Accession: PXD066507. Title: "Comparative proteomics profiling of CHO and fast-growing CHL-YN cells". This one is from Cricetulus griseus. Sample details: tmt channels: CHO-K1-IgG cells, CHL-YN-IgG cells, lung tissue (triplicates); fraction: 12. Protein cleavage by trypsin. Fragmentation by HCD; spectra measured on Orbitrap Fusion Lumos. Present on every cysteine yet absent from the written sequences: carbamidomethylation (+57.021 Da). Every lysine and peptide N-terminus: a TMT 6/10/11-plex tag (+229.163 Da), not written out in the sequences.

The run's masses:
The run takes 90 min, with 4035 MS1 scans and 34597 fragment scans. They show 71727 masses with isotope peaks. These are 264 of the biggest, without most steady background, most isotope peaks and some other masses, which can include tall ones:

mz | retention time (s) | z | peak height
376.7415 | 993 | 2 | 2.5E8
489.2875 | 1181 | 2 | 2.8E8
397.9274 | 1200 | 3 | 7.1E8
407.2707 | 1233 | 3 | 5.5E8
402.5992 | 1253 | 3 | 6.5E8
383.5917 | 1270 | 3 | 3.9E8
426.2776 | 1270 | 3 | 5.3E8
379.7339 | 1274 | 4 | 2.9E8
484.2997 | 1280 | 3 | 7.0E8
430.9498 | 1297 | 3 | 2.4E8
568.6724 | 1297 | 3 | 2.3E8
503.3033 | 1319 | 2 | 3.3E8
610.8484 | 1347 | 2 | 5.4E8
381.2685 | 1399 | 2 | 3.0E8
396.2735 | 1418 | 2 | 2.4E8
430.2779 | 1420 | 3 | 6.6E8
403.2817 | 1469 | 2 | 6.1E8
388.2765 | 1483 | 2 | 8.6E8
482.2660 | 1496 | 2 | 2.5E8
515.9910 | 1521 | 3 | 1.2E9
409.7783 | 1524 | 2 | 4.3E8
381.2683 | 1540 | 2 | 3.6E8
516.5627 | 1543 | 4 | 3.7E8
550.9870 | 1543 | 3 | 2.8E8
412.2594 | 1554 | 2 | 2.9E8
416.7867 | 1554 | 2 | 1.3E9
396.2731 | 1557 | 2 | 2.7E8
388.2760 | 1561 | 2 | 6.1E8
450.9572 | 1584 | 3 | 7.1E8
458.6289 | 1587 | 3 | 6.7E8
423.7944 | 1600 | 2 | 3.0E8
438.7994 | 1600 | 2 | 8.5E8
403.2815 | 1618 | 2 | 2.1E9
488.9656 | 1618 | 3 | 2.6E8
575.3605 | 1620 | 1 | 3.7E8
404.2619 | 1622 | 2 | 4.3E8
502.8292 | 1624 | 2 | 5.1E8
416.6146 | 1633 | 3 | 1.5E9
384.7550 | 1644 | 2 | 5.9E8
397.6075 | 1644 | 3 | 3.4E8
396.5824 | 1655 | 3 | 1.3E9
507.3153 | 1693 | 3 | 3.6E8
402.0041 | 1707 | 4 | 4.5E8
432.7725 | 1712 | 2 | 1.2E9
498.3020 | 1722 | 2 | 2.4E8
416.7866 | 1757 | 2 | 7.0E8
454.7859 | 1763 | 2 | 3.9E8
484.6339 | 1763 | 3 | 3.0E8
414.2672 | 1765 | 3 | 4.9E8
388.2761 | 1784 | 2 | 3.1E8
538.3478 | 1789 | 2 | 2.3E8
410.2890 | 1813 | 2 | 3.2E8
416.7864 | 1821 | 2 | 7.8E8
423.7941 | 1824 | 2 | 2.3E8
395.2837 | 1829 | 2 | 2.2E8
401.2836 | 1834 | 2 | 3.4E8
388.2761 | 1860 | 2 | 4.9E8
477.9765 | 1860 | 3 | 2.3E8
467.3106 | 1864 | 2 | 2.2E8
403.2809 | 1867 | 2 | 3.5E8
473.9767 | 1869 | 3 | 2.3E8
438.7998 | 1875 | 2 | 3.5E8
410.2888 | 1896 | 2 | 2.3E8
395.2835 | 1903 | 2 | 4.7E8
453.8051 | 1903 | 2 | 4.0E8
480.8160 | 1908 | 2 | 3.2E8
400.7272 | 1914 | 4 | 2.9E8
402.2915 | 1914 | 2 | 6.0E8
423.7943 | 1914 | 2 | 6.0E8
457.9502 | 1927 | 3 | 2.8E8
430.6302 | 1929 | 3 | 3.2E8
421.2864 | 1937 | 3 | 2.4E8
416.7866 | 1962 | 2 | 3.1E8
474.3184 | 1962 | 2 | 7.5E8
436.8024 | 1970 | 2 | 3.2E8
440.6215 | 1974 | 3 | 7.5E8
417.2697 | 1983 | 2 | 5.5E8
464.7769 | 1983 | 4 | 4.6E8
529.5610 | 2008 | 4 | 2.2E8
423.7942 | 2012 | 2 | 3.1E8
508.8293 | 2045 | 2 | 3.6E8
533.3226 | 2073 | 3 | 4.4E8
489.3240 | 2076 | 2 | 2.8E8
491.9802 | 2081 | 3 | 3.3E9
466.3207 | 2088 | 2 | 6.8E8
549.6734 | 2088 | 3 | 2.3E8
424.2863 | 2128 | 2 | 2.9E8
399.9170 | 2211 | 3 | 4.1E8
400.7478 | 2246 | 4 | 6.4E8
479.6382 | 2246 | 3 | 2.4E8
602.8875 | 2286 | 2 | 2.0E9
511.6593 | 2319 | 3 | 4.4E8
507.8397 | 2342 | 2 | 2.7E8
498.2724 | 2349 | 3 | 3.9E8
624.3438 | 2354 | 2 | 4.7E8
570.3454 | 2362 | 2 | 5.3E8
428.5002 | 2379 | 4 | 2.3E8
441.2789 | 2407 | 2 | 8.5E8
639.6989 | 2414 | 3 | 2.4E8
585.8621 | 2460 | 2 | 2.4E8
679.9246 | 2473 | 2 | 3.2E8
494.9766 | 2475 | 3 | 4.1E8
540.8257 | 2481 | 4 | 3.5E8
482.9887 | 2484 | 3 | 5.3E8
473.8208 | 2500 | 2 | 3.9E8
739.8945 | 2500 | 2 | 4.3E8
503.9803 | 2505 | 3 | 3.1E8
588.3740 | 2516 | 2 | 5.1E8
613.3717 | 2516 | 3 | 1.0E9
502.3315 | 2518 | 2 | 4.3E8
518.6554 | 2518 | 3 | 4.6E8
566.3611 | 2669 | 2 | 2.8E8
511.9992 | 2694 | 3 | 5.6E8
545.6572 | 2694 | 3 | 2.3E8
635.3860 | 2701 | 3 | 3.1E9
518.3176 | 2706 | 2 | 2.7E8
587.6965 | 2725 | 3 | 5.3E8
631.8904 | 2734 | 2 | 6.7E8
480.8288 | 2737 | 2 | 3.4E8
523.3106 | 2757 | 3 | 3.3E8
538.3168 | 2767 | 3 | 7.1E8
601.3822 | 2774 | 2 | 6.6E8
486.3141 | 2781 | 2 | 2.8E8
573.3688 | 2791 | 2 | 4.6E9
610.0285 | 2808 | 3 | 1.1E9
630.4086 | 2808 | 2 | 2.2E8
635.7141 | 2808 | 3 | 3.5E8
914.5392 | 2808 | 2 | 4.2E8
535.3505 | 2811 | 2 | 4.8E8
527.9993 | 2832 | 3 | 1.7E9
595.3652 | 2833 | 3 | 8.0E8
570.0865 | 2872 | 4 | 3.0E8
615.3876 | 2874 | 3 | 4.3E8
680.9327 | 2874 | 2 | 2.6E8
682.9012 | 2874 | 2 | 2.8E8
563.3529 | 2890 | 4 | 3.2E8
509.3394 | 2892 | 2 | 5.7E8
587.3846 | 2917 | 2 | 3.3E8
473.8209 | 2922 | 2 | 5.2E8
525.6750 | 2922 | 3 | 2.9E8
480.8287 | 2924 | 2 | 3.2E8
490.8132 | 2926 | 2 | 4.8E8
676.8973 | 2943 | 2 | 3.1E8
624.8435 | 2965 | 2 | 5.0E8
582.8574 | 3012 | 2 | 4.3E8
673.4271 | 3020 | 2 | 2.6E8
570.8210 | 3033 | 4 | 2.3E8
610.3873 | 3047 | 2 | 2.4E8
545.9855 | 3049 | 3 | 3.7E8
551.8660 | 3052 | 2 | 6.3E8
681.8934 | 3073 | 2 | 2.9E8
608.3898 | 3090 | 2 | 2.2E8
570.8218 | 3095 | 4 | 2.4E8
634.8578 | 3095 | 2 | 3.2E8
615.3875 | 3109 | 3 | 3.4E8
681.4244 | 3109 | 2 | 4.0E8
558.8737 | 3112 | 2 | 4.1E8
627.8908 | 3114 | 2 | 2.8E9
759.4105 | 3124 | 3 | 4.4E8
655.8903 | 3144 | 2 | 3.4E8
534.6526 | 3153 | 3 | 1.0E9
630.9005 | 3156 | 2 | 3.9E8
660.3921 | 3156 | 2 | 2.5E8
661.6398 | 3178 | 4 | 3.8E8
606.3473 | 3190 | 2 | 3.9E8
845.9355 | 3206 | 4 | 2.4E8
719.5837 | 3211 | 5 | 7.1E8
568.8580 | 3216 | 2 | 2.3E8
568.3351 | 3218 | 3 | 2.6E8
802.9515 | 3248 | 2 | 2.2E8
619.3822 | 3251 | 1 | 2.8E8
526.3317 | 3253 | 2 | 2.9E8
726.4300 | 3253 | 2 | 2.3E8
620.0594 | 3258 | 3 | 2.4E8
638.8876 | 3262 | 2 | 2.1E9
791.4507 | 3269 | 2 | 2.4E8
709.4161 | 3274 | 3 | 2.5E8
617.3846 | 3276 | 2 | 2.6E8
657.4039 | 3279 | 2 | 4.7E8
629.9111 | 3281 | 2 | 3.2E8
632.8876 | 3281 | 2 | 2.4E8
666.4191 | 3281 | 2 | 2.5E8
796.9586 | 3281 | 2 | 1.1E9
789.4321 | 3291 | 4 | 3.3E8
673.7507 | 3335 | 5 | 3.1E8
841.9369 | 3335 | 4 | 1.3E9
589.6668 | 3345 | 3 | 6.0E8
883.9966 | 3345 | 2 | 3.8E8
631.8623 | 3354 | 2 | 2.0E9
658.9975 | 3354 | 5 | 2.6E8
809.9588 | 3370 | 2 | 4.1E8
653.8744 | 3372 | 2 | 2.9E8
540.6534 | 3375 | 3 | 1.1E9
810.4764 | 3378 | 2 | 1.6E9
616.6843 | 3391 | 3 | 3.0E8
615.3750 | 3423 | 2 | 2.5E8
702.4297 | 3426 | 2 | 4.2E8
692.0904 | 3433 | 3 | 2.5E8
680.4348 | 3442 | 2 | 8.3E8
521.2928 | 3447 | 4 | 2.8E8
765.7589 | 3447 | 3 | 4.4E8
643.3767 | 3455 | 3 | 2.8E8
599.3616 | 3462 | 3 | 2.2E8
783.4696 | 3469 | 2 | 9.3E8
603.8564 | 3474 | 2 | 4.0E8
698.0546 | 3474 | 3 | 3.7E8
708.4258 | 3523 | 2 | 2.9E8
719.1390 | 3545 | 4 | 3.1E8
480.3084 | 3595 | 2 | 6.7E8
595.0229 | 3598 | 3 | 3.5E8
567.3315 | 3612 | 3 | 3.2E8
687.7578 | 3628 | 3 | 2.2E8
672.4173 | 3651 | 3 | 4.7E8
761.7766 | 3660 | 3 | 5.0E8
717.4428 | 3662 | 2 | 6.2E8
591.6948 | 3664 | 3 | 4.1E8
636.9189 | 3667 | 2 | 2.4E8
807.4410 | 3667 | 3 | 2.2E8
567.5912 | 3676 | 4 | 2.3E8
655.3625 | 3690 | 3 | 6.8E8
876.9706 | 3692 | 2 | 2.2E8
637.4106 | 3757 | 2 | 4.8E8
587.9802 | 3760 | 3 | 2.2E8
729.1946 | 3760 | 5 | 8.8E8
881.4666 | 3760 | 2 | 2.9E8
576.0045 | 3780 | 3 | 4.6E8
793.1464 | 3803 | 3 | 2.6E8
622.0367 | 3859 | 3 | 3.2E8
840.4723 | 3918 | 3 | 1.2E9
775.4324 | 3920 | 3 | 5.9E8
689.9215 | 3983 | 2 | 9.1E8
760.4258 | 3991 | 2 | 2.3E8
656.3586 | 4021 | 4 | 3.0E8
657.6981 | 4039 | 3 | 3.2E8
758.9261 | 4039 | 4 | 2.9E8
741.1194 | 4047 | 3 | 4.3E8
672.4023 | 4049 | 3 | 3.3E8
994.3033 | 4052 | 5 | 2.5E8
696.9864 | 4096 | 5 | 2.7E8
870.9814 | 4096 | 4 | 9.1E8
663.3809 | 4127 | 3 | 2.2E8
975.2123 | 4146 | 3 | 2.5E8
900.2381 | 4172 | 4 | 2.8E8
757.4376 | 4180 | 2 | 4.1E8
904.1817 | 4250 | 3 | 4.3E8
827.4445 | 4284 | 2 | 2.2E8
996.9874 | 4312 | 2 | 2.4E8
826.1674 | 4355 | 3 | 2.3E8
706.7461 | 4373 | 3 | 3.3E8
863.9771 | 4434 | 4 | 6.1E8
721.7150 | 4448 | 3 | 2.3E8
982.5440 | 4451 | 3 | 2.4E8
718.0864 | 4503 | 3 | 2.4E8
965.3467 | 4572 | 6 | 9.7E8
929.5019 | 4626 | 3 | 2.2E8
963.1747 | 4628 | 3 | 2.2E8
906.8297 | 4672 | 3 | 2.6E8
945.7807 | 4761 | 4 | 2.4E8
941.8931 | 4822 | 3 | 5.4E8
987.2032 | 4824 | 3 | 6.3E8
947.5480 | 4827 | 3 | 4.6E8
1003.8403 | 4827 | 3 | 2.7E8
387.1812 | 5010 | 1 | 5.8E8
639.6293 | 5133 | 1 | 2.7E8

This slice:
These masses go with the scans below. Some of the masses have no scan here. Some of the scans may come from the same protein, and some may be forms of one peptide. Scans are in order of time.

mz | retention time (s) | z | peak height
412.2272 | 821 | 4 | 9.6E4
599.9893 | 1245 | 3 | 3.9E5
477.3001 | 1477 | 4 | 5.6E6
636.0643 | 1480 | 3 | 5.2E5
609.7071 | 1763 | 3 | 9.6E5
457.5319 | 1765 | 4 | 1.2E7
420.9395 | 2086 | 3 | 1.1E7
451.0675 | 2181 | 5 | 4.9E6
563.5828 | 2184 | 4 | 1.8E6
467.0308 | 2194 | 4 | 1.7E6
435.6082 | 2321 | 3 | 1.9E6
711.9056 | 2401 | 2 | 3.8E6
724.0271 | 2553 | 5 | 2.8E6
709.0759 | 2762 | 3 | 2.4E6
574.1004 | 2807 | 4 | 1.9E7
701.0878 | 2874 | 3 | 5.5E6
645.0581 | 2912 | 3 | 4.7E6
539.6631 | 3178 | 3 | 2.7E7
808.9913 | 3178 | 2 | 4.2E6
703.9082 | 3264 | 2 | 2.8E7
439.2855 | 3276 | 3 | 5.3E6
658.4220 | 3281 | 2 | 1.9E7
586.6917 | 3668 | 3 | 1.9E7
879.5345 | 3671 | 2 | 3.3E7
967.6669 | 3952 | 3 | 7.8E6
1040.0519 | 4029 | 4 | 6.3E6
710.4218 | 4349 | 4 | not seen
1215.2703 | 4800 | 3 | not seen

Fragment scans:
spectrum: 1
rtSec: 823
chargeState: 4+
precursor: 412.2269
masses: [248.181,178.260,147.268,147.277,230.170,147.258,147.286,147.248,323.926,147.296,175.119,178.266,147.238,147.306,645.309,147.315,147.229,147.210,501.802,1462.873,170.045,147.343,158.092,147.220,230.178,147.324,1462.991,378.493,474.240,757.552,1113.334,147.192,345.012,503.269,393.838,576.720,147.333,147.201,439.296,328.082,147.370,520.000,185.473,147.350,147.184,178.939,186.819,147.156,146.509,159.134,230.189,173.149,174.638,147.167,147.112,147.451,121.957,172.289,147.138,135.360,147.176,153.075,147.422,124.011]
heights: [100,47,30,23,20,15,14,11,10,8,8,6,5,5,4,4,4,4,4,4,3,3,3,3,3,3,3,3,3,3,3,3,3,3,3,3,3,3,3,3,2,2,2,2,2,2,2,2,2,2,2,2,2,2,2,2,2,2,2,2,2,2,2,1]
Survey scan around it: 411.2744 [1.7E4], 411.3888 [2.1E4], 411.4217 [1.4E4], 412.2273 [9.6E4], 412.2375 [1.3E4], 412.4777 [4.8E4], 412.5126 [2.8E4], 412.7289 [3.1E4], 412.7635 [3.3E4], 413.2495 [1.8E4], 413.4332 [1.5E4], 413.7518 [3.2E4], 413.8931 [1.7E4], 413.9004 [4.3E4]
Leading candidate: no peptide assigned

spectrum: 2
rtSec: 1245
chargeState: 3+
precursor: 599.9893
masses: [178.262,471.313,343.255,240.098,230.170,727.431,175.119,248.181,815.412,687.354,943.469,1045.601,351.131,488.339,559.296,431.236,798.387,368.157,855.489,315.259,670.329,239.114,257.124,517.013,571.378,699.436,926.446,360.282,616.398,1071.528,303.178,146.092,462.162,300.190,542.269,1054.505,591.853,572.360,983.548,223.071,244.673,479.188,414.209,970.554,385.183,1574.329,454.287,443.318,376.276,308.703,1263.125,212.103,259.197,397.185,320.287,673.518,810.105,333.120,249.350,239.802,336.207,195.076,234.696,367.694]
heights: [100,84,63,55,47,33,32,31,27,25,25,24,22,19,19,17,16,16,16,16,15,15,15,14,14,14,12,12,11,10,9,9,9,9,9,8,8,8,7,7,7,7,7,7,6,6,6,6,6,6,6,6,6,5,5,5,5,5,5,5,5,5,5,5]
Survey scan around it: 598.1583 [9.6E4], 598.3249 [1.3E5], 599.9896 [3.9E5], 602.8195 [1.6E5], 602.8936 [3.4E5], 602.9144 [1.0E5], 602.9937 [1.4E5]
Leading candidate: LQQQQQQQQQQR - 99%
Source protein: non-specific serine/threonine protein kinase (Mink1, A0A9J7JYU7)
Peaks accounted for:
175.119,y1
230.170,whole tag
257.124,int(QQ)
303.178,y2
315.259,a1
343.255,b1
385.183,int(QQQ)
414.209,y3-17
431.236,y3
443.318,a2
454.287,b2-17
471.313,b2
542.269,y4-17
559.296,y4
571.378,a3
670.329,y5-17
687.354,y5
699.436,a4
727.431,b4
798.387,y6-17
815.412,y6
855.489,b5
926.446,y7-17
943.469,y7
983.548,b6
1054.505,y8-17
1071.528,y8

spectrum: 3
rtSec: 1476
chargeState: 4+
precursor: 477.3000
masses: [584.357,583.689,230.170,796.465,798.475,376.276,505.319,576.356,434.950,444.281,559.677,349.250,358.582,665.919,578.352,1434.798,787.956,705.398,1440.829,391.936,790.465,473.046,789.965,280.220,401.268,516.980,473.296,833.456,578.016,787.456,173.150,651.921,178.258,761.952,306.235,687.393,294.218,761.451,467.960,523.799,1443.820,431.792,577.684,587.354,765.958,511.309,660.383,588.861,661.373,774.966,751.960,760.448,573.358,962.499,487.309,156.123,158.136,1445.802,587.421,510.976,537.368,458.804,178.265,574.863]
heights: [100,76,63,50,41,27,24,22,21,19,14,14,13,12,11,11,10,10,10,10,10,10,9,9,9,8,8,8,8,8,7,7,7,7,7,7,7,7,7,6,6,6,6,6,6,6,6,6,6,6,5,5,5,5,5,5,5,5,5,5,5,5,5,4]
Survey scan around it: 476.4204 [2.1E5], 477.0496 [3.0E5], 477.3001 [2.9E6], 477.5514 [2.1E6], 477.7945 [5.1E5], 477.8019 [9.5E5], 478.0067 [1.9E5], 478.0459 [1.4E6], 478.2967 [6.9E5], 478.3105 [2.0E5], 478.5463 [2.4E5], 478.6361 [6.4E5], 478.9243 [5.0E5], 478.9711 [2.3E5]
Leading candidate: KKEQEAEK - 99%
Source protein: A kinase anchor protein 12 (Akap12, A0A8C2MXL0)
Peaks accounted for:
230.170,whole tag
294.218,b1^2
358.582,b3^3
376.276,y1
401.268,b4^3
444.281,b5^3
467.960,b6^3
473.046,prec-17^4
473.296,prec-17^4 isotope
487.309,y2-18
505.319,y2
510.976,b7^3
511.309,b7^3 isotope
537.368,b3^2
576.356,y3
660.383,y7^2
665.919,b5^2
687.393,y4-18
705.398,y4
765.958,b7^2
833.456,y5
962.499,y6

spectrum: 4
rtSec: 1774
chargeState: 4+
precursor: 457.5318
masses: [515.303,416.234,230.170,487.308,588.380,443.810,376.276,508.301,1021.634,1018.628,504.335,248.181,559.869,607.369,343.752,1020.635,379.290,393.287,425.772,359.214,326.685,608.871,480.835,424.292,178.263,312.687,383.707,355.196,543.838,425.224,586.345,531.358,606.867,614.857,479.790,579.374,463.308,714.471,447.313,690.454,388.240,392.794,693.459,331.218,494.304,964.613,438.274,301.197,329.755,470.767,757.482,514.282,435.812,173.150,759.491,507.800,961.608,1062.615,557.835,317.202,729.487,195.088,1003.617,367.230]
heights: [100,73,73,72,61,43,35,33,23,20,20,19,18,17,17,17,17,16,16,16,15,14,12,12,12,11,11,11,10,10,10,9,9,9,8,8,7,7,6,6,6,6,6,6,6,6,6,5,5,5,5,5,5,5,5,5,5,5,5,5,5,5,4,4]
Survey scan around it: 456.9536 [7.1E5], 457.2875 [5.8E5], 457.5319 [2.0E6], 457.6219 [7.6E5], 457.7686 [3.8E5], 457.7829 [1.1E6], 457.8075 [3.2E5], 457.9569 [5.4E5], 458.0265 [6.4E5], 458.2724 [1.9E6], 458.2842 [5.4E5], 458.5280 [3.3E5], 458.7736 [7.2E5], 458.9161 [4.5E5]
Leading candidate: EGVHGGTLNKK - 99%
Source protein: Profilin (I79_020488, G3IA72)
Peaks accounted for:
195.088,int(HG)
230.170,whole tag
326.685,b4^2
331.218,a1
355.196,b5^2
359.214,b1
376.276,y1
383.707,b6^2
388.240,a2
416.234,b2
424.292,y3^2
425.224,b7-18^2
438.274,y8^3
480.835,y4^2
487.308,a3
515.303,b3
531.358,y5^2
559.869,y6^2
579.374,y7-18^2
588.380,y7^2

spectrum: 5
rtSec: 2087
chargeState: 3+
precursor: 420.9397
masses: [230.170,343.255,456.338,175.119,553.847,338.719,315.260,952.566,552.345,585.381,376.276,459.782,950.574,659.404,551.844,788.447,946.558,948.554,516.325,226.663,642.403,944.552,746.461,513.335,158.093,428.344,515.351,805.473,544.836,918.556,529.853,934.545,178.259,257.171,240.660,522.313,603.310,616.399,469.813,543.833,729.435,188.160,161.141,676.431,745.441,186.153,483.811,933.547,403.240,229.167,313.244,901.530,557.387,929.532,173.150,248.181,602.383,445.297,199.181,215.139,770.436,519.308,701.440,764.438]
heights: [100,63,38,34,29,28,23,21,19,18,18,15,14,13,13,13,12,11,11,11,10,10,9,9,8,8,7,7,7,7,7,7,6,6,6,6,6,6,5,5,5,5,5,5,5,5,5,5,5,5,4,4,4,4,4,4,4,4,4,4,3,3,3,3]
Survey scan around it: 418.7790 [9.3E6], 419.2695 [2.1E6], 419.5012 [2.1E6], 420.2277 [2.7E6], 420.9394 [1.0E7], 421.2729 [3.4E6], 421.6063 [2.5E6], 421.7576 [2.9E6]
Leading candidate: LIEGSKR - 98%
Source protein: Serine/arginine-rich splicing factor 5 (Srsf5, A0A9J7G145)
Peaks accounted for:
158.093,y1-17
175.119,y1
230.170,whole tag
315.260,a1
338.719,y4^2
343.255,b1
403.240,y5^2
428.344,a2
445.297,int(SK)
456.338,b2
459.782,y6^2
515.351,y2-17
557.387,a3
585.381,b3
602.383,y3-17
642.403,b4
659.404,y4-17
676.431,y4
701.440,a5
729.435,b5
788.447,y5-17
805.473,y5
901.530,y6-17
918.556,y6

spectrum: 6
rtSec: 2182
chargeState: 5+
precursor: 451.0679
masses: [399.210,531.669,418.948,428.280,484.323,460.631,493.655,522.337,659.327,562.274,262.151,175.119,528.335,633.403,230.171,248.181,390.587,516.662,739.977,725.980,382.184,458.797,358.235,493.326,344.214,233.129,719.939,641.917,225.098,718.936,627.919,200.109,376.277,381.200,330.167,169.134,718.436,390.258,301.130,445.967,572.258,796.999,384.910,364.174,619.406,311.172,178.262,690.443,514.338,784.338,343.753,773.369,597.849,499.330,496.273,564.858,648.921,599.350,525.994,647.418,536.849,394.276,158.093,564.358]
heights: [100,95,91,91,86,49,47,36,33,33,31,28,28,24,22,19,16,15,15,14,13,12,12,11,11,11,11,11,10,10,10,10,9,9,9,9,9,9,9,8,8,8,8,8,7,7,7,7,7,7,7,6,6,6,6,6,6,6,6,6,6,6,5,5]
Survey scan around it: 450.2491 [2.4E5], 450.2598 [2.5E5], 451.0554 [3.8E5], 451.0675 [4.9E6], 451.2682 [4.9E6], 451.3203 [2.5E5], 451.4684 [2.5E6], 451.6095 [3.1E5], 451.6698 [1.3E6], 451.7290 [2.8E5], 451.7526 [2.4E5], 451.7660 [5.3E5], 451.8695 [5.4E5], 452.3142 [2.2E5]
Leading candidate: VKTERPLPVNPYHSR - 99%
Source protein: NADH dehydrogenase [ubiquinone] 1 alpha subcomplex subunit 8 (Ndufa8, G3IBT8)
Peaks accounted for:
158.093,y1-17
175.119,y1
200.109,y3^2
225.098,int(HS)
230.171,whole tag
262.151,y2
301.130,int(YH)
311.172,int(PVN)
330.167,y5^2
343.753,b2^2
358.235,b5^3
381.200,y3-18
382.184,y3-17
390.587,b6^3
394.276,b3^2
399.210,y3
428.280,b7^3
458.797,b4^2
460.631,b8^3
493.655,b9^3
528.335,b5-17^2
531.669,b10^3
536.849,b5^2
562.274,y4
633.403,b7-17^2
641.917,b7^2
659.327,y5
690.443,b8^2
739.977,b9^2
773.369,y6
796.999,b10^2

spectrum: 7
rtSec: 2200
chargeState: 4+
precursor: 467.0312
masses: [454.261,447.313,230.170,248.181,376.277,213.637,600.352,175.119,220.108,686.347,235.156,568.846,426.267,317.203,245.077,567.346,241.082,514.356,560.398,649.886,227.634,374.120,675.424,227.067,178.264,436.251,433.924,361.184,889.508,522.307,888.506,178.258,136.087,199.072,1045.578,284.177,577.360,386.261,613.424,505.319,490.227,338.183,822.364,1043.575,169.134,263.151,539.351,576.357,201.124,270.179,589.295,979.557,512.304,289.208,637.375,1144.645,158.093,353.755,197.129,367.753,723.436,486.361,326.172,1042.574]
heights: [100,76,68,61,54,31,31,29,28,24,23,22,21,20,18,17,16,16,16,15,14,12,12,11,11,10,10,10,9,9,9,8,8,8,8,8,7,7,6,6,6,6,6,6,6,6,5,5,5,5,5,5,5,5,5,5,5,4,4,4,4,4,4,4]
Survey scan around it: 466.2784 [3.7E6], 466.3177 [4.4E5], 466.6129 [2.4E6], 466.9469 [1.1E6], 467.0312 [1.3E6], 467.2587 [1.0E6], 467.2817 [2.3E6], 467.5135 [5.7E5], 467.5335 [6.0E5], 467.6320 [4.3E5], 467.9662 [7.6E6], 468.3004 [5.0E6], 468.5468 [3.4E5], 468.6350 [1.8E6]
Leading candidate: SHLVGVKPVEADR - 99%
Source protein: Protein transport protein sec16 (Sec16a, A0A8C2N124)
Peaks accounted for:
158.093,y1-17
175.119,y1
227.634,b2^2
230.170,whole tag
270.179,int(LVG)
284.177,b3^2
289.208,a1
317.203,b1
326.172,int(PVE)
361.184,y3
426.267,a2
436.251,b2-18
454.261,b2
490.227,y4
514.356,int(GVK)
522.307,y7^2
539.351,a3
567.346,b3
589.295,y5
600.352,y9^2
613.424,int(VGVK)
649.886,y10^2
686.347,y6
723.436,b5

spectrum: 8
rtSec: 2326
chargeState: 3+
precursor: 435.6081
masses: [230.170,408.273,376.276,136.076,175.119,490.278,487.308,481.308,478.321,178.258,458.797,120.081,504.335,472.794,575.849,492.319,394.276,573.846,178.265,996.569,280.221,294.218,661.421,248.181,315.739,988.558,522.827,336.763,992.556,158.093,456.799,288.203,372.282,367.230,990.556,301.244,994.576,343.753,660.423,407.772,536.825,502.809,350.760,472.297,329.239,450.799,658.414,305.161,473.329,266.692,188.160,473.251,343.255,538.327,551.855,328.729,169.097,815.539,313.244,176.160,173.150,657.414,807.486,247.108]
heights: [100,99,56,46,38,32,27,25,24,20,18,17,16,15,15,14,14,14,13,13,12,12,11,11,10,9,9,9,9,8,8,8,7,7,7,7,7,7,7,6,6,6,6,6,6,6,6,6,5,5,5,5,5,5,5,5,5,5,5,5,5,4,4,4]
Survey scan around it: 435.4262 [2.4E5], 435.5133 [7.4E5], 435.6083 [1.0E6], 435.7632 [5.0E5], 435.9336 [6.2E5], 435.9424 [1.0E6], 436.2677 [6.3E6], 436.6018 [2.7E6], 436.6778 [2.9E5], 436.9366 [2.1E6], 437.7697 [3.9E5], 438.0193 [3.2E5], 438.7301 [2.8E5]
Leading candidate: VKEPAFR - 99%
Source protein: Small vasohibin-binding protein (LOC118237654, G3HFF2)
Peaks accounted for:
120.081,F immonium
158.093,y1-17
175.119,y1
230.170,whole tag
301.244,a1
305.161,y2-17
329.239,b1
343.753,b2^2
408.273,b3^2
456.799,b4^2
473.251,y4-17
490.278,y4
492.319,b5^2
815.539,b3

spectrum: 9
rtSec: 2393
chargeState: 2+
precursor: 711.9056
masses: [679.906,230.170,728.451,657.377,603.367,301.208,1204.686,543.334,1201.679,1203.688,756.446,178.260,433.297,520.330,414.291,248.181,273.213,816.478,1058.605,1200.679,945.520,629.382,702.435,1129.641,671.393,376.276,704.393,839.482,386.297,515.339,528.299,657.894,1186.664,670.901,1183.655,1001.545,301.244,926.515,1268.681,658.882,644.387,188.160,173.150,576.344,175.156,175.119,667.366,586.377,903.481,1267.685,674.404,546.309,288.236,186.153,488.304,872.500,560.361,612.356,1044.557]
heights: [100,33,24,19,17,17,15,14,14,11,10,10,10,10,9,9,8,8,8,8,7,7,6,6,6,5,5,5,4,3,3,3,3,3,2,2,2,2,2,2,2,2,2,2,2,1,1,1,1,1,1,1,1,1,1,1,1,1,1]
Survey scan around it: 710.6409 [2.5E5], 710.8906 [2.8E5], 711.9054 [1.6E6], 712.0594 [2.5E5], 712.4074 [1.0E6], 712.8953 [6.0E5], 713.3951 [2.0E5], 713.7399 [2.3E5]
Leading candidate: ALENVM[+15.9949]SGK - 99%
Source protein: NADH dehydrogenase [ubiquinone] 1 alpha subcomplex subunit 2 (Ndufa2, G3I592)
Peaks accounted for:
230.170,whole tag
273.213,a1
301.208,b1
376.276,y1
386.297,a2
414.291,b2
433.297,y2
515.339,a3
520.330,y3
543.334,b3
603.367,y4-64
629.382,a4
657.377,b4
667.366,y4
679.906,prec-64^2
702.435,y5-64
728.451,a5
756.446,b5
816.478,y6-64
839.482,b6-64
903.481,b6
926.515,b7-64
945.520,y7-64
1058.605,y8-64

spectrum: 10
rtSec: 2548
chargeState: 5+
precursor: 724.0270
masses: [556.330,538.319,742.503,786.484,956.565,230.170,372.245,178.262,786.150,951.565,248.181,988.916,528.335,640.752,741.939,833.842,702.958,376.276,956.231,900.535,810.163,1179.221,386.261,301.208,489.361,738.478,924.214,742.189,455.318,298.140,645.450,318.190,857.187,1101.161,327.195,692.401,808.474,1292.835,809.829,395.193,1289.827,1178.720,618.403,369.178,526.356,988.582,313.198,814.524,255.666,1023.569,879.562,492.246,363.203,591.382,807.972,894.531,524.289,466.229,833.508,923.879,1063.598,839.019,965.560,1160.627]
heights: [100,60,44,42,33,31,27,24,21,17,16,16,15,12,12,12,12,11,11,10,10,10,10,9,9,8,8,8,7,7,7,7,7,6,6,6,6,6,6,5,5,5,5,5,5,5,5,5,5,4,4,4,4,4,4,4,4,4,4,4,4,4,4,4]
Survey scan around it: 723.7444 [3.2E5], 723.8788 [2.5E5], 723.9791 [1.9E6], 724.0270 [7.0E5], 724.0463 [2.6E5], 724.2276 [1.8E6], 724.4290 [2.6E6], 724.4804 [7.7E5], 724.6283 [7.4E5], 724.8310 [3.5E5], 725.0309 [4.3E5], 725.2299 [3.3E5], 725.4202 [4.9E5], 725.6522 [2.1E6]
Leading candidate: AAPSPPPAEAAAPKPEAEAPAKHPGVLK - 99%
Source protein: BAG family molecular chaperone regulator 3 (Bag3, G3ICC2)
Peaks accounted for:
230.170,whole tag
298.140,int(PAE)
301.208,b1
363.203,int(PPPA)
369.178,int(PAEA)
372.245,b2
376.276,y1
395.193,int(PPAE)
455.318,int(PK)
466.229,int(PPAEA)
489.361,y2
492.246,int(PPPAE)
526.356,int(APK)
528.335,a4
538.319,b4-18
556.330,b4
645.450,y4
702.958,y9^2
738.478,y10^2
742.503,y5
786.150,y16^3
786.484,y16^3 isotope
809.829,y17^3
810.163,y17^3 isotope
833.508,y18^3
833.842,y18^3 isotope
857.187,y19^3
879.562,y6
894.531,y13-17^2
923.879,y21^3
924.214,y21^3 isotope
951.565,y14^2
956.231,y22^3
956.565,y22^3 isotope
988.582,y23^3
1178.720,y16^2
1179.221,y16^2 isotope

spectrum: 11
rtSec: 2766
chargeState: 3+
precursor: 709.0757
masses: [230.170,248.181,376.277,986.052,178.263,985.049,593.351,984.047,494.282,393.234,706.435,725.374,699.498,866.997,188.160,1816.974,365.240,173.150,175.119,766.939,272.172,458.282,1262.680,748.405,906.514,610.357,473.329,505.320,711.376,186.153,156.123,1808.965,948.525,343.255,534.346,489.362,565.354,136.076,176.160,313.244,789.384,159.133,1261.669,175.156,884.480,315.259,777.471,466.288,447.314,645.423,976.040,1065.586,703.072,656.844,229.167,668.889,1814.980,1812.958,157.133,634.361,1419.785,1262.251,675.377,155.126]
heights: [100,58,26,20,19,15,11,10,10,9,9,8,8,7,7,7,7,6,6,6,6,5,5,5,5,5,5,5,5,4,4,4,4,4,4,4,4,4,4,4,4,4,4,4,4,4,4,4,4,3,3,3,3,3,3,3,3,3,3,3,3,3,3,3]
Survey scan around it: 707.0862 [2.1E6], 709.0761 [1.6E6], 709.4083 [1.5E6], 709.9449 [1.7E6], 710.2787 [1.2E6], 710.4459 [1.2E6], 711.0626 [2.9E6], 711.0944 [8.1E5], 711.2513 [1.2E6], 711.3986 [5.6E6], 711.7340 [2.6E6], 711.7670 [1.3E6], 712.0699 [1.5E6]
Leading candidate: YTVLAENKNEEK - 99%
Source protein: Splicing factor, suppressor of white-apricot homolog (Sfswap, A0A9J7K7U1)
Peaks accounted for:
136.076,Y immonium
230.170,whole tag
365.240,a1
376.277,y1
393.234,b1
466.288,a2
494.282,b2
505.320,y2
565.354,a3
593.351,b3
610.357,y6^2
634.361,y3
703.072,prec-18^3
706.435,b4
748.405,y4
766.939,y9^2
777.471,b5
866.997,y11^2
906.514,b6
1419.785,y8

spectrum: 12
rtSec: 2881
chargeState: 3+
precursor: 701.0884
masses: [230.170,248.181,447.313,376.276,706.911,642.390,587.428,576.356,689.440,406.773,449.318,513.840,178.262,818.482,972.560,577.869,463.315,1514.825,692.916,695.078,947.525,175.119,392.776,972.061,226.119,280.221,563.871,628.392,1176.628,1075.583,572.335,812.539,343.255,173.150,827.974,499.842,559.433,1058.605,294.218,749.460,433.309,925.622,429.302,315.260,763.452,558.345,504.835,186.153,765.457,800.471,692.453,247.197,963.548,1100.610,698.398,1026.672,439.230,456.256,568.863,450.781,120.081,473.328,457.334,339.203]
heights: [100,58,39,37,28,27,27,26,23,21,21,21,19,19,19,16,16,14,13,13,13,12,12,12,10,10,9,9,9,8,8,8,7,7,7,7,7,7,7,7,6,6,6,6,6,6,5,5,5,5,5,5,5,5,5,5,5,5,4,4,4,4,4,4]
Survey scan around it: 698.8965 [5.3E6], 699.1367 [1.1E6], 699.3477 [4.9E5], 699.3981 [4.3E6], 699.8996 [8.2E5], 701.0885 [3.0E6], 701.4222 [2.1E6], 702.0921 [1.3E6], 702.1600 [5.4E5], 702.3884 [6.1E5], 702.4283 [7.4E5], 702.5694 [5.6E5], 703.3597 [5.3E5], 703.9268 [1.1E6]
Leading candidate: KPQLTQEELEAK - 99%
Source protein: Splicing factor, suppressor of white-apricot homolog (Sfswap, A0A9J7K7U1)
Peaks accounted for:
226.119,int(PQ)
230.170,whole tag
294.218,b1^2
339.203,int(PQL)
376.276,y1
406.773,b3^2
429.302,y2-18
447.313,y2
463.315,b4^2
504.835,b5-18^2
513.840,b5^2
558.345,y3-18
559.433,a1
568.863,b6-18^2
576.356,y3
577.869,b6^2
587.428,b1
642.390,b7^2
689.440,y4
695.078,prec-18^3
698.398,b8-17^2
706.911,b8^2
763.452,b9^2
800.471,y5-18
812.539,b3
818.482,y5
827.974,b10^2
925.622,b4
947.525,y6
1026.672,b5
1075.583,y7
1176.628,y8
1514.825,y11

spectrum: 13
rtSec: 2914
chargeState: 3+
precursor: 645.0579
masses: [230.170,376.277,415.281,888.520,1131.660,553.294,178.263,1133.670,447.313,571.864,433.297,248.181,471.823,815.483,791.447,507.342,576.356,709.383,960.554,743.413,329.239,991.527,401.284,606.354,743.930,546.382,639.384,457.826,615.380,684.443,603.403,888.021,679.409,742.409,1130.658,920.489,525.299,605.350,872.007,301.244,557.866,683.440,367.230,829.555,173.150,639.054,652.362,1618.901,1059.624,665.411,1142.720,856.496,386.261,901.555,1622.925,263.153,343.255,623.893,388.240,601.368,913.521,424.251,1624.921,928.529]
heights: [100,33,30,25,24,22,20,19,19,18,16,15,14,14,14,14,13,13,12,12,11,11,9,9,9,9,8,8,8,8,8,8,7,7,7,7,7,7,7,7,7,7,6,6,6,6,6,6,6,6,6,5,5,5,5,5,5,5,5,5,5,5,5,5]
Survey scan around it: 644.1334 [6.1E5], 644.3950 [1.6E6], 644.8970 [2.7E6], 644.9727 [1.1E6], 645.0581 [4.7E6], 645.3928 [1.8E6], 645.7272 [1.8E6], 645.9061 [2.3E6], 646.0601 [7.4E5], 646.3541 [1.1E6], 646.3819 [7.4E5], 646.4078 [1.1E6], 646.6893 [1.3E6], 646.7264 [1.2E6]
Leading candidate: LKEIAESQEAK - 99%
Source protein: Apoptosis-stimulating of p53 protein 2 isoform X2 (Tp53bp2, A0A8C2MCR6)
Peaks accounted for:
230.170,whole tag
343.255,b1
376.277,y1
415.281,b3^2
447.313,y2
471.823,b4^2
507.342,b5^2
571.864,b6^2
576.356,y3
615.380,b7^2
639.054,prec-18^3
639.384,prec-17^3
679.409,b8^2
743.930,b9^2
791.447,y5
829.555,b3
920.489,y6
991.527,y7
1142.720,b6

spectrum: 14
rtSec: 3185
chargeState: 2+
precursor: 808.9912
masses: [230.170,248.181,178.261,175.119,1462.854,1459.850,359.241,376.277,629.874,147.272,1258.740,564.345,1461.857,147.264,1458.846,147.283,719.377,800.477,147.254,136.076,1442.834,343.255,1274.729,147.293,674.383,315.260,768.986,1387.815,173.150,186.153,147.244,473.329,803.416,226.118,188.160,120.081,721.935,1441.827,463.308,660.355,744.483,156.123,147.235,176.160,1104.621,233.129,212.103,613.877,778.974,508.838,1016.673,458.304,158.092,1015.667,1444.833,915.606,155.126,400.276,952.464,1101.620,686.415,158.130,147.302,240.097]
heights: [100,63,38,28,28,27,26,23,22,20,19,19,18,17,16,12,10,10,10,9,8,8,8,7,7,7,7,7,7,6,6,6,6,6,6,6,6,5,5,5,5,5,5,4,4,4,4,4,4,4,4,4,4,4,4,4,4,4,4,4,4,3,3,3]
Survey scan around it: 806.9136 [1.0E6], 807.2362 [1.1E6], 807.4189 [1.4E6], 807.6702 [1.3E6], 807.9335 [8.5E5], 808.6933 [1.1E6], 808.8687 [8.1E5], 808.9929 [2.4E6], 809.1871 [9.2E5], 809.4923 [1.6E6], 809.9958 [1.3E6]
Leading candidate: INKELSDLAR - 99%
Source protein: a variant or close relative of E2 ubiquitin-conjugating enzyme (Ube2d2, A0A8C2MFH1)
Peaks accounted for:
158.092,y1-17
175.119,y1
230.170,whole tag
315.260,a1
343.255,b1
359.241,y3
629.874,b7^2
674.383,y6
686.415,b8^2
721.935,b9^2
800.477,prec-17^2
1258.740,b7
1274.729,y9

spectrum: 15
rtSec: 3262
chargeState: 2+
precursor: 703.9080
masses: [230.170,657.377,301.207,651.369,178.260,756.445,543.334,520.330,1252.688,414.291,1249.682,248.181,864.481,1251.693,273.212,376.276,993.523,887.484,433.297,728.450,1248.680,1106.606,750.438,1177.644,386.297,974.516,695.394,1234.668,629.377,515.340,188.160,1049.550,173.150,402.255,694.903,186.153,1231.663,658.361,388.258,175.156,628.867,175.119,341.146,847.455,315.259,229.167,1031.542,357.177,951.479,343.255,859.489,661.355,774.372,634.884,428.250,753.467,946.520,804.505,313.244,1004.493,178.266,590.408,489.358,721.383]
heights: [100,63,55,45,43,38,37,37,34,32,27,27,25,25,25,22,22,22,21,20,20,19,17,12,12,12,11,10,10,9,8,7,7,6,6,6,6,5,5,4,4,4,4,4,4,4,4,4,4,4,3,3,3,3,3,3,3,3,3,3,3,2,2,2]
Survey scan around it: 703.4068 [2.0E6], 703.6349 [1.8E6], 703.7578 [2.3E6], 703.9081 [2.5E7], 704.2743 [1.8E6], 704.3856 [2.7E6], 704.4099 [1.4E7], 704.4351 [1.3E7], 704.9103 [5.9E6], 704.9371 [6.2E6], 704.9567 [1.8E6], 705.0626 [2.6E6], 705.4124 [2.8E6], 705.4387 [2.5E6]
Against scan 9, the neutral mass is about 16.00 Da lighter. Recurring here: scan 9's b1, b2, b3, b4, b5, y1, y2 and y3. Shifted by that mass: scan 9's b6 to 887.484, y4 to 651.369.
Leading candidate: ALENVMSGK - 99%
Source protein: NADH dehydrogenase [ubiquinone] 1 alpha subcomplex subunit 2 (Ndufa2, G3I592)
Peaks accounted for:
230.170,whole tag
273.212,a1
301.207,b1
357.177,int(LEN)
376.276,y1
386.297,a2
414.291,b2
433.297,y2
515.340,a3
520.330,y3
543.334,b3
629.377,a4
651.369,y4
657.377,b4
694.903,prec-18^2
695.394,prec-17^2
728.450,a5
750.438,y5
756.445,b5
847.455,y6-17
859.489,a6
864.481,y6
887.484,b6
946.520,a7
974.516,b7
993.523,y7
1031.542,b8
1106.606,y8

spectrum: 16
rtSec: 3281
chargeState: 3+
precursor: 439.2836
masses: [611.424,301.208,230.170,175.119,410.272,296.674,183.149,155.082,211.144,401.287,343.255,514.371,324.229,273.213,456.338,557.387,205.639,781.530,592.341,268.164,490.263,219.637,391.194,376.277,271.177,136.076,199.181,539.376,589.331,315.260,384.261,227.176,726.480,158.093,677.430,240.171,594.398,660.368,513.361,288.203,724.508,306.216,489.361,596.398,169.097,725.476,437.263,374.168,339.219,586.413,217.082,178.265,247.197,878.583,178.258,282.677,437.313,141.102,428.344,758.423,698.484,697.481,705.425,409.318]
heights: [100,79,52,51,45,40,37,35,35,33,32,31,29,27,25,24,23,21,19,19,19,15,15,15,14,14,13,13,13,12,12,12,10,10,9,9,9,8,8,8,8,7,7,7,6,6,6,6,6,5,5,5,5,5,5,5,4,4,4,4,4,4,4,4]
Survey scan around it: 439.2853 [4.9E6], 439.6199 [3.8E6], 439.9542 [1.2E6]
Leading candidate: AHPGLPILIR - 99%
Source protein: NADH dehydrogenase [ubiquinone] 1 alpha subcomplex subunit 2 (Ndufa2, G3I592)
Peaks accounted for:
155.082,int(PG)
158.093,y1-17
175.119,y1
183.149,int(LP-28)
199.181,int(IL-28)
211.144,int(LP)
219.637,b2^2
227.176,int(IL)
230.170,whole tag
268.164,b3^2
271.177,y2-17
273.213,a1
288.203,y2
296.674,b4^2
301.208,b1
306.216,y5^2
324.229,int(LPI)
339.219,y9^3
384.261,y3-17
401.287,y3
410.272,a2
437.313,int(LPIL)
514.371,y4
592.341,b4
594.398,y5-17
611.424,y5
677.430,a5
705.425,b5
724.508,y6
781.530,y7
878.583,y8

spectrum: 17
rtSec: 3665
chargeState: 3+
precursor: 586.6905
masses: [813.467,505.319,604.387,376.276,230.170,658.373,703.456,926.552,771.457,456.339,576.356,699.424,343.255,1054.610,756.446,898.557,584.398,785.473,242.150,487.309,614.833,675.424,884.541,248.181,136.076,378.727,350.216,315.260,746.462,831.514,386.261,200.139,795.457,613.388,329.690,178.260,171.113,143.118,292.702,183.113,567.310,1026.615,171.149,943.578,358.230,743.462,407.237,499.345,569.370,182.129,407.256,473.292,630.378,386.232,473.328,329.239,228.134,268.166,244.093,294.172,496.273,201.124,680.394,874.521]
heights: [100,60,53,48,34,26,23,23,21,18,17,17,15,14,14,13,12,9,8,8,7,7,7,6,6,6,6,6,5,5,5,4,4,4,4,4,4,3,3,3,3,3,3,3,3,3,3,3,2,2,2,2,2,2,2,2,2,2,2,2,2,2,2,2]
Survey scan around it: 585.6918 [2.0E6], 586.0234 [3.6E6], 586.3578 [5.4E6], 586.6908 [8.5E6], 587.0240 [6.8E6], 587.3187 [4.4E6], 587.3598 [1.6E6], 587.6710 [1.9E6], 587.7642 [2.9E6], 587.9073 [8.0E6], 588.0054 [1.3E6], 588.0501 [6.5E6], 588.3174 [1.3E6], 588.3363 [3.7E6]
Leading candidate: QTQAILQAVAEK - 99%
Source protein: A kinase anchor protein 12 (Akap12, A0A8C2MXL0)
Peaks accounted for:
230.170,whole tag
242.150,int(AVA)
358.230,b1
376.276,y1
487.309,y2-18
505.319,y2
576.356,y3
630.378,a4
658.373,b4
675.424,y4
743.462,a5
746.462,y5
771.457,b5
874.521,y6
884.541,b6
Looks chimeric with: ILQDGGLQVVEK (3+, m/z 586.36): b2 456.339, b3 584.398, y3 604.387, b4 699.424, y4 703.456, b5 756.446, b6 813.467, y5 831.514, b7 926.552, b8 1054.610

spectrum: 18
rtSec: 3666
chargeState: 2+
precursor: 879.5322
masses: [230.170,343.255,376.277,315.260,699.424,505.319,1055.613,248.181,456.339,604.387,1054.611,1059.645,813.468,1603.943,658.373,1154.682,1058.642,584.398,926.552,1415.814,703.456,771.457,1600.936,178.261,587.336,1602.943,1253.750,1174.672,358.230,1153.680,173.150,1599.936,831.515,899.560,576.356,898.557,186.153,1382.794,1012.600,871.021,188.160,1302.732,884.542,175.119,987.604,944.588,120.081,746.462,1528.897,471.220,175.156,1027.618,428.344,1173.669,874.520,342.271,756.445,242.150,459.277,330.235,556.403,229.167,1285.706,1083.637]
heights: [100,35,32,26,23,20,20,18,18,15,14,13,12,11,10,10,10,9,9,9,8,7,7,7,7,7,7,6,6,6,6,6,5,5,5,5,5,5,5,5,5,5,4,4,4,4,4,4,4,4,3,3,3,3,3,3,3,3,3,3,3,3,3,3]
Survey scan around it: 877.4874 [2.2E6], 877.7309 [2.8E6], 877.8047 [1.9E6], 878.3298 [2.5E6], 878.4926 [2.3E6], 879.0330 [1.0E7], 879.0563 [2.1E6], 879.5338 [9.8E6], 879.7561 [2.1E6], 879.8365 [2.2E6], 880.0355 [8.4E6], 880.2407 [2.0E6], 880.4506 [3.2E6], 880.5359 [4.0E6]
The same neutral mass as scan 17, at another charge and at about the same time. Recurring here: that scan's b4, b5, b6, y1, y2, y3, y5 and y6.
Leading candidate: QTQAILQAVAEK - 99%
Source protein: A kinase anchor protein 12 (Akap12, A0A8C2MXL0)
Peaks accounted for:
230.170,whole tag
242.150,int(AVA)
330.235,a1
358.230,b1
376.277,y1
459.277,b2
505.319,y2
576.356,y3
587.336,b3
658.373,b4
746.462,y5
771.457,b5
871.021,prec-17^2
874.520,y6
884.542,b6
987.604,y7
1012.600,b7
1083.637,b8
1253.750,b10
1382.794,b11
Looks chimeric with: ILQDGGLQVVEK (2+, m/z 879.03): b2 456.339, b3 584.398, y3 604.387, b4 699.424, y4 703.456, b5 756.445, b6 813.468, y5 831.515, b7 926.552, b8 1054.611, y8 1058.642, b9 1153.680, y9 1173.669

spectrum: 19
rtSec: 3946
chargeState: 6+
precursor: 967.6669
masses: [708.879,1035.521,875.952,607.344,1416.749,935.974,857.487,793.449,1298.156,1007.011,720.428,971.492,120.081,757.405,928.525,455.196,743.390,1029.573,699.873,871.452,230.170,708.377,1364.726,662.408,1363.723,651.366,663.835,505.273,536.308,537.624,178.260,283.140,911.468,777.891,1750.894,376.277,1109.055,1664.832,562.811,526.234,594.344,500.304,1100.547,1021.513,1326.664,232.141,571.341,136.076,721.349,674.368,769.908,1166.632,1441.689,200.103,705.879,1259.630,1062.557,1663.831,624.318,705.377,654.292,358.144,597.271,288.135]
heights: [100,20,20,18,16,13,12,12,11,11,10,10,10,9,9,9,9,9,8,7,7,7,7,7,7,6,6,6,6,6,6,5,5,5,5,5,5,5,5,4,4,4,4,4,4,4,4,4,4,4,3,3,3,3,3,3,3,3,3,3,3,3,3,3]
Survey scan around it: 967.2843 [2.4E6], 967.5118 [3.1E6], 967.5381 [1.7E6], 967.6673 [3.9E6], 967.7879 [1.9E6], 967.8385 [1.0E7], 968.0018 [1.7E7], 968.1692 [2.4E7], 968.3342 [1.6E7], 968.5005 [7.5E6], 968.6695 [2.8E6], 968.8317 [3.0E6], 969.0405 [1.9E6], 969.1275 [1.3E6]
Leading candidate: not identified

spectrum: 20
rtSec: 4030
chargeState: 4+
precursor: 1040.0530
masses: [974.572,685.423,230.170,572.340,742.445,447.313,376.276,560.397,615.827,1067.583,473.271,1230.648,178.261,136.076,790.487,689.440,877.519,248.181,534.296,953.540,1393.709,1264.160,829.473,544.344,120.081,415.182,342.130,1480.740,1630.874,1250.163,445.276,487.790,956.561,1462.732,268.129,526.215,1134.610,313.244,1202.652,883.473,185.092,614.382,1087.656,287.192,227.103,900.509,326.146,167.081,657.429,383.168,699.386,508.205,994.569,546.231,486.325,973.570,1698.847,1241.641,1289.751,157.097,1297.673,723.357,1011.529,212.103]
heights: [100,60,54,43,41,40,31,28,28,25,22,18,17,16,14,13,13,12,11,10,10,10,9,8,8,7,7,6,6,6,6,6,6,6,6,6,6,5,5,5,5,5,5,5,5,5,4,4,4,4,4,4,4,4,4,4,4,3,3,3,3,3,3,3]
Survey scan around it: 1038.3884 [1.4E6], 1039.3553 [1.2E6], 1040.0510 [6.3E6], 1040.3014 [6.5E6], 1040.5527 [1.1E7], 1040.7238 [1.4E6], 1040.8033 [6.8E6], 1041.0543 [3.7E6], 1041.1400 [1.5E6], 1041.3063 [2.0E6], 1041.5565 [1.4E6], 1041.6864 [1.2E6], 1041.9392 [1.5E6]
Leading candidate: GWVLGPNNYYSFASQQQKPEDTTIPSTELAK - 99%
Source protein: 26S proteasome non-ATPase regulatory subunit 8 (Psmd8, A0A9J7GI07)
Peaks accounted for:
120.081,F immonium
136.076,Y immonium
157.097,int(PS-28)
167.081,int(PS-18)
185.092,int(PS)
212.103,int(PN)
227.103,int(PE)
230.170,whole tag
287.192,b1
326.146,int(PNN)
342.130,int(PED)
376.276,y1
383.168,int(GPNN)
415.182,int(PSTE)
445.276,a2
447.313,y2
473.271,b2
486.325,int(QK)
487.790,y7^2
544.344,a3
560.397,y3
572.340,b3
614.382,int(QQK)
657.429,a4
685.423,b4
689.440,y4
699.386,int(KPED)
742.445,b5
790.487,y5
877.519,y6
953.540,b7
956.561,y7-18
974.572,y7
994.569,y14^2
1067.583,b8
1087.656,y8
1202.652,a9
1230.648,b9
1264.160,b18^2
1289.751,y10
1393.709,b10
1462.732,b11-18
1480.740,b11
1630.874,y13
1698.847,b13

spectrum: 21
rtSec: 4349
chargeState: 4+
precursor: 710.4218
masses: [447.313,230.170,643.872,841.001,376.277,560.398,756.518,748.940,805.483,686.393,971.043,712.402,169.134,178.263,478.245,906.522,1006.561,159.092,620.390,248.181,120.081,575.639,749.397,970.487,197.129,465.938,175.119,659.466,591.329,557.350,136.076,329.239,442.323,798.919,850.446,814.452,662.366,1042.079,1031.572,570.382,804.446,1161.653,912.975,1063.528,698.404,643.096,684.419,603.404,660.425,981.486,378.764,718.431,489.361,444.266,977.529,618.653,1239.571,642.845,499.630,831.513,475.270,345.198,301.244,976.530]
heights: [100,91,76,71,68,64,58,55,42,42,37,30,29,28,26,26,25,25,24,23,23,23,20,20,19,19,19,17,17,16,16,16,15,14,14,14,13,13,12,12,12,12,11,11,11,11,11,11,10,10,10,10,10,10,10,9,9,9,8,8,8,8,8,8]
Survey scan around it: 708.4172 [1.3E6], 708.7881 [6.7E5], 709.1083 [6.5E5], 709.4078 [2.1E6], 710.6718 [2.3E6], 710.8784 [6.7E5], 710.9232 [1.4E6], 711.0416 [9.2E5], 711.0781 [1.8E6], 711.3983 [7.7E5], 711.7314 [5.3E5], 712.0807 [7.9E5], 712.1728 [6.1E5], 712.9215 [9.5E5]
Leading candidate: DVLEPVKQELAMEAAPVLAK - 99%
Source protein: A kinase anchor protein 12 (Akap12, A0A8C2MXL0)
Peaks accounted for:
169.134,int(PV-28)
197.129,int(PV)
230.170,whole tag
345.198,b1
376.277,y1
378.764,y5^2
444.266,b2
447.313,y2
557.350,b3
560.398,y3
620.390,b7^2
659.466,y4
684.419,b8^2
686.393,b4
718.431,y16^3
748.940,b9^2
756.518,y5
805.483,b10^2
841.001,b11^2
906.522,b12^2
971.043,b13^2
1006.561,b14^2
1042.079,b15^2

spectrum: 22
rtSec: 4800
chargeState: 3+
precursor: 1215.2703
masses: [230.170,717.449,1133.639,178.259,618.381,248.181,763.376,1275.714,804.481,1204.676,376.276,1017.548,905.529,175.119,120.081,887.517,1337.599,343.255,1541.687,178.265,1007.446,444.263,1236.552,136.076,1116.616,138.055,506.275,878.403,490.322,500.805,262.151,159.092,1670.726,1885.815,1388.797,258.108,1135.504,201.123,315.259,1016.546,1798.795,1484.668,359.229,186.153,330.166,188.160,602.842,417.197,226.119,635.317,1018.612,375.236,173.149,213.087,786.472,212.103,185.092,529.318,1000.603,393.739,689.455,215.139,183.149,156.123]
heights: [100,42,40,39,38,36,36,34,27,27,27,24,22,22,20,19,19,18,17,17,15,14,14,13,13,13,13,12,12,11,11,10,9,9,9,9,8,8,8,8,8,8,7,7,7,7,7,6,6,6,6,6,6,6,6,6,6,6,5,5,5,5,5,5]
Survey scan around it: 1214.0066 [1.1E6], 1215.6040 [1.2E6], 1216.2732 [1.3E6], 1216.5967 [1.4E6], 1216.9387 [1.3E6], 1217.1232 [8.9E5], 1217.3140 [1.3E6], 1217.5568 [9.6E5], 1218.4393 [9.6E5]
Leading candidate: unassigned
Part of the spectrum fits: LFQVSTLDAALSGNLSGAEGFTTQEDQEMLSR (3+, m/z 1215.61): y1 175.119, y2 262.151, y3 375.236, b2 490.322, y4 506.275, b3 618.381, y5 635.317, b4 717.449, y6 763.376, b5 804.481, y7 878.403, b6 905.529, y8 1007.446, b7 1018.612, b8 1133.639, y9 1135.504, b9 1204.676, y10 1236.552, b10 1275.714, y11 1337.599, b11 1388.797, y12 1484.668, y13 1541.687, y14 1670.726, y16 1798.795, y17 1885.815

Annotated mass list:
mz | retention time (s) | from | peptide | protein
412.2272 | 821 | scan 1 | unknown | -
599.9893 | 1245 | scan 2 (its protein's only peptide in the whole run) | LQQQQQQQQQQR | Mink1 (rests on one peptide)
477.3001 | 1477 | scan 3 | KKEQEAEK | Akap12
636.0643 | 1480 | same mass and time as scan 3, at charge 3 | KKEQEAEK | Akap12
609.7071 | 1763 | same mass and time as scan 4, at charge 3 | EGVHGGTLNKK | Profilin (G3IA72)
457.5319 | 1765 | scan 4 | EGVHGGTLNKK | Profilin (G3IA72)
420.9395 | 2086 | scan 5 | LIEGSKR | Srsf5
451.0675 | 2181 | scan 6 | VKTERPLPVNPYHSR | Ndufa8
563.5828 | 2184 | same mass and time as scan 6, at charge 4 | VKTERPLPVNPYHSR | Ndufa8
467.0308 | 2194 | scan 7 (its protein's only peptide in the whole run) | SHLVGVKPVEADR | Sec16a (rests on one peptide)
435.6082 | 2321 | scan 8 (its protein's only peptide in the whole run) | VKEPAFR | Small vasohibin-binding protein (G3HFF2) (rests on one peptide)
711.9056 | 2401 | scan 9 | ALENVM[+15.9949]SGK | Ndufa2
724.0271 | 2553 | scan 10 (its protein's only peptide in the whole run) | AAPSPPPAEAAAPKPEAEAPAKHPGVLK | Bag3 (rests on one peptide)
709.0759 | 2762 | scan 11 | YTVLAENKNEEK | Sfswap
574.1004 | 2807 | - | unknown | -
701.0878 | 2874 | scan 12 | KPQLTQEELEAK | Sfswap
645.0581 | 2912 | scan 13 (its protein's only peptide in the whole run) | LKEIAESQEAK | Tp53bp2 (rests on one peptide)
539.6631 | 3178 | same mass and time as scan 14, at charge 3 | INKELSDLAR | a variant or close relative of Ube2d2
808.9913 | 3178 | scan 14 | INKELSDLAR | a variant or close relative of Ube2d2
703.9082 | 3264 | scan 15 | ALENVMSGK | Ndufa2
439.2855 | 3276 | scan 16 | AHPGLPILIR | Ndufa2
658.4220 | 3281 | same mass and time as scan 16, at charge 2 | AHPGLPILIR | Ndufa2
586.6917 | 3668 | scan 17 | QTQAILQAVAEK | Akap12
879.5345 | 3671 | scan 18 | QTQAILQAVAEK | Akap12
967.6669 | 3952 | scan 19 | unknown | -
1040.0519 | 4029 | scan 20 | GWVLGPNNYYSFASQQQKPEDTTIPSTELAK | Psmd8
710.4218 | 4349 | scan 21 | DVLEPVKQELAMEAAPVLAK | Akap12
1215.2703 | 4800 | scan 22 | unknown | -

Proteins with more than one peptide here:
- Scans 3, 17, 18 and 21: 3 peptides of A kinase anchor protein 12 (Akap12, A0A8C2MXL0). These scans cover residues 315-322, 1018-1029 and 1214-1233 of its 1724 residues.
- Scans 9, 15 and 16: 2 peptides of NADH dehydrogenase [ubiquinone] 1 alpha subcomplex subunit 2 (Ndufa2, G3I592). These scans cover residues 47-56 and 90-98 of its 99 residues.
- Scans 11 and 12: 2 peptides of Splicing factor, suppressor of white-apricot homolog (Sfswap, A0A9J7K7U1). These scans cover residues 265-276 and 673-684 of its 1034 residues.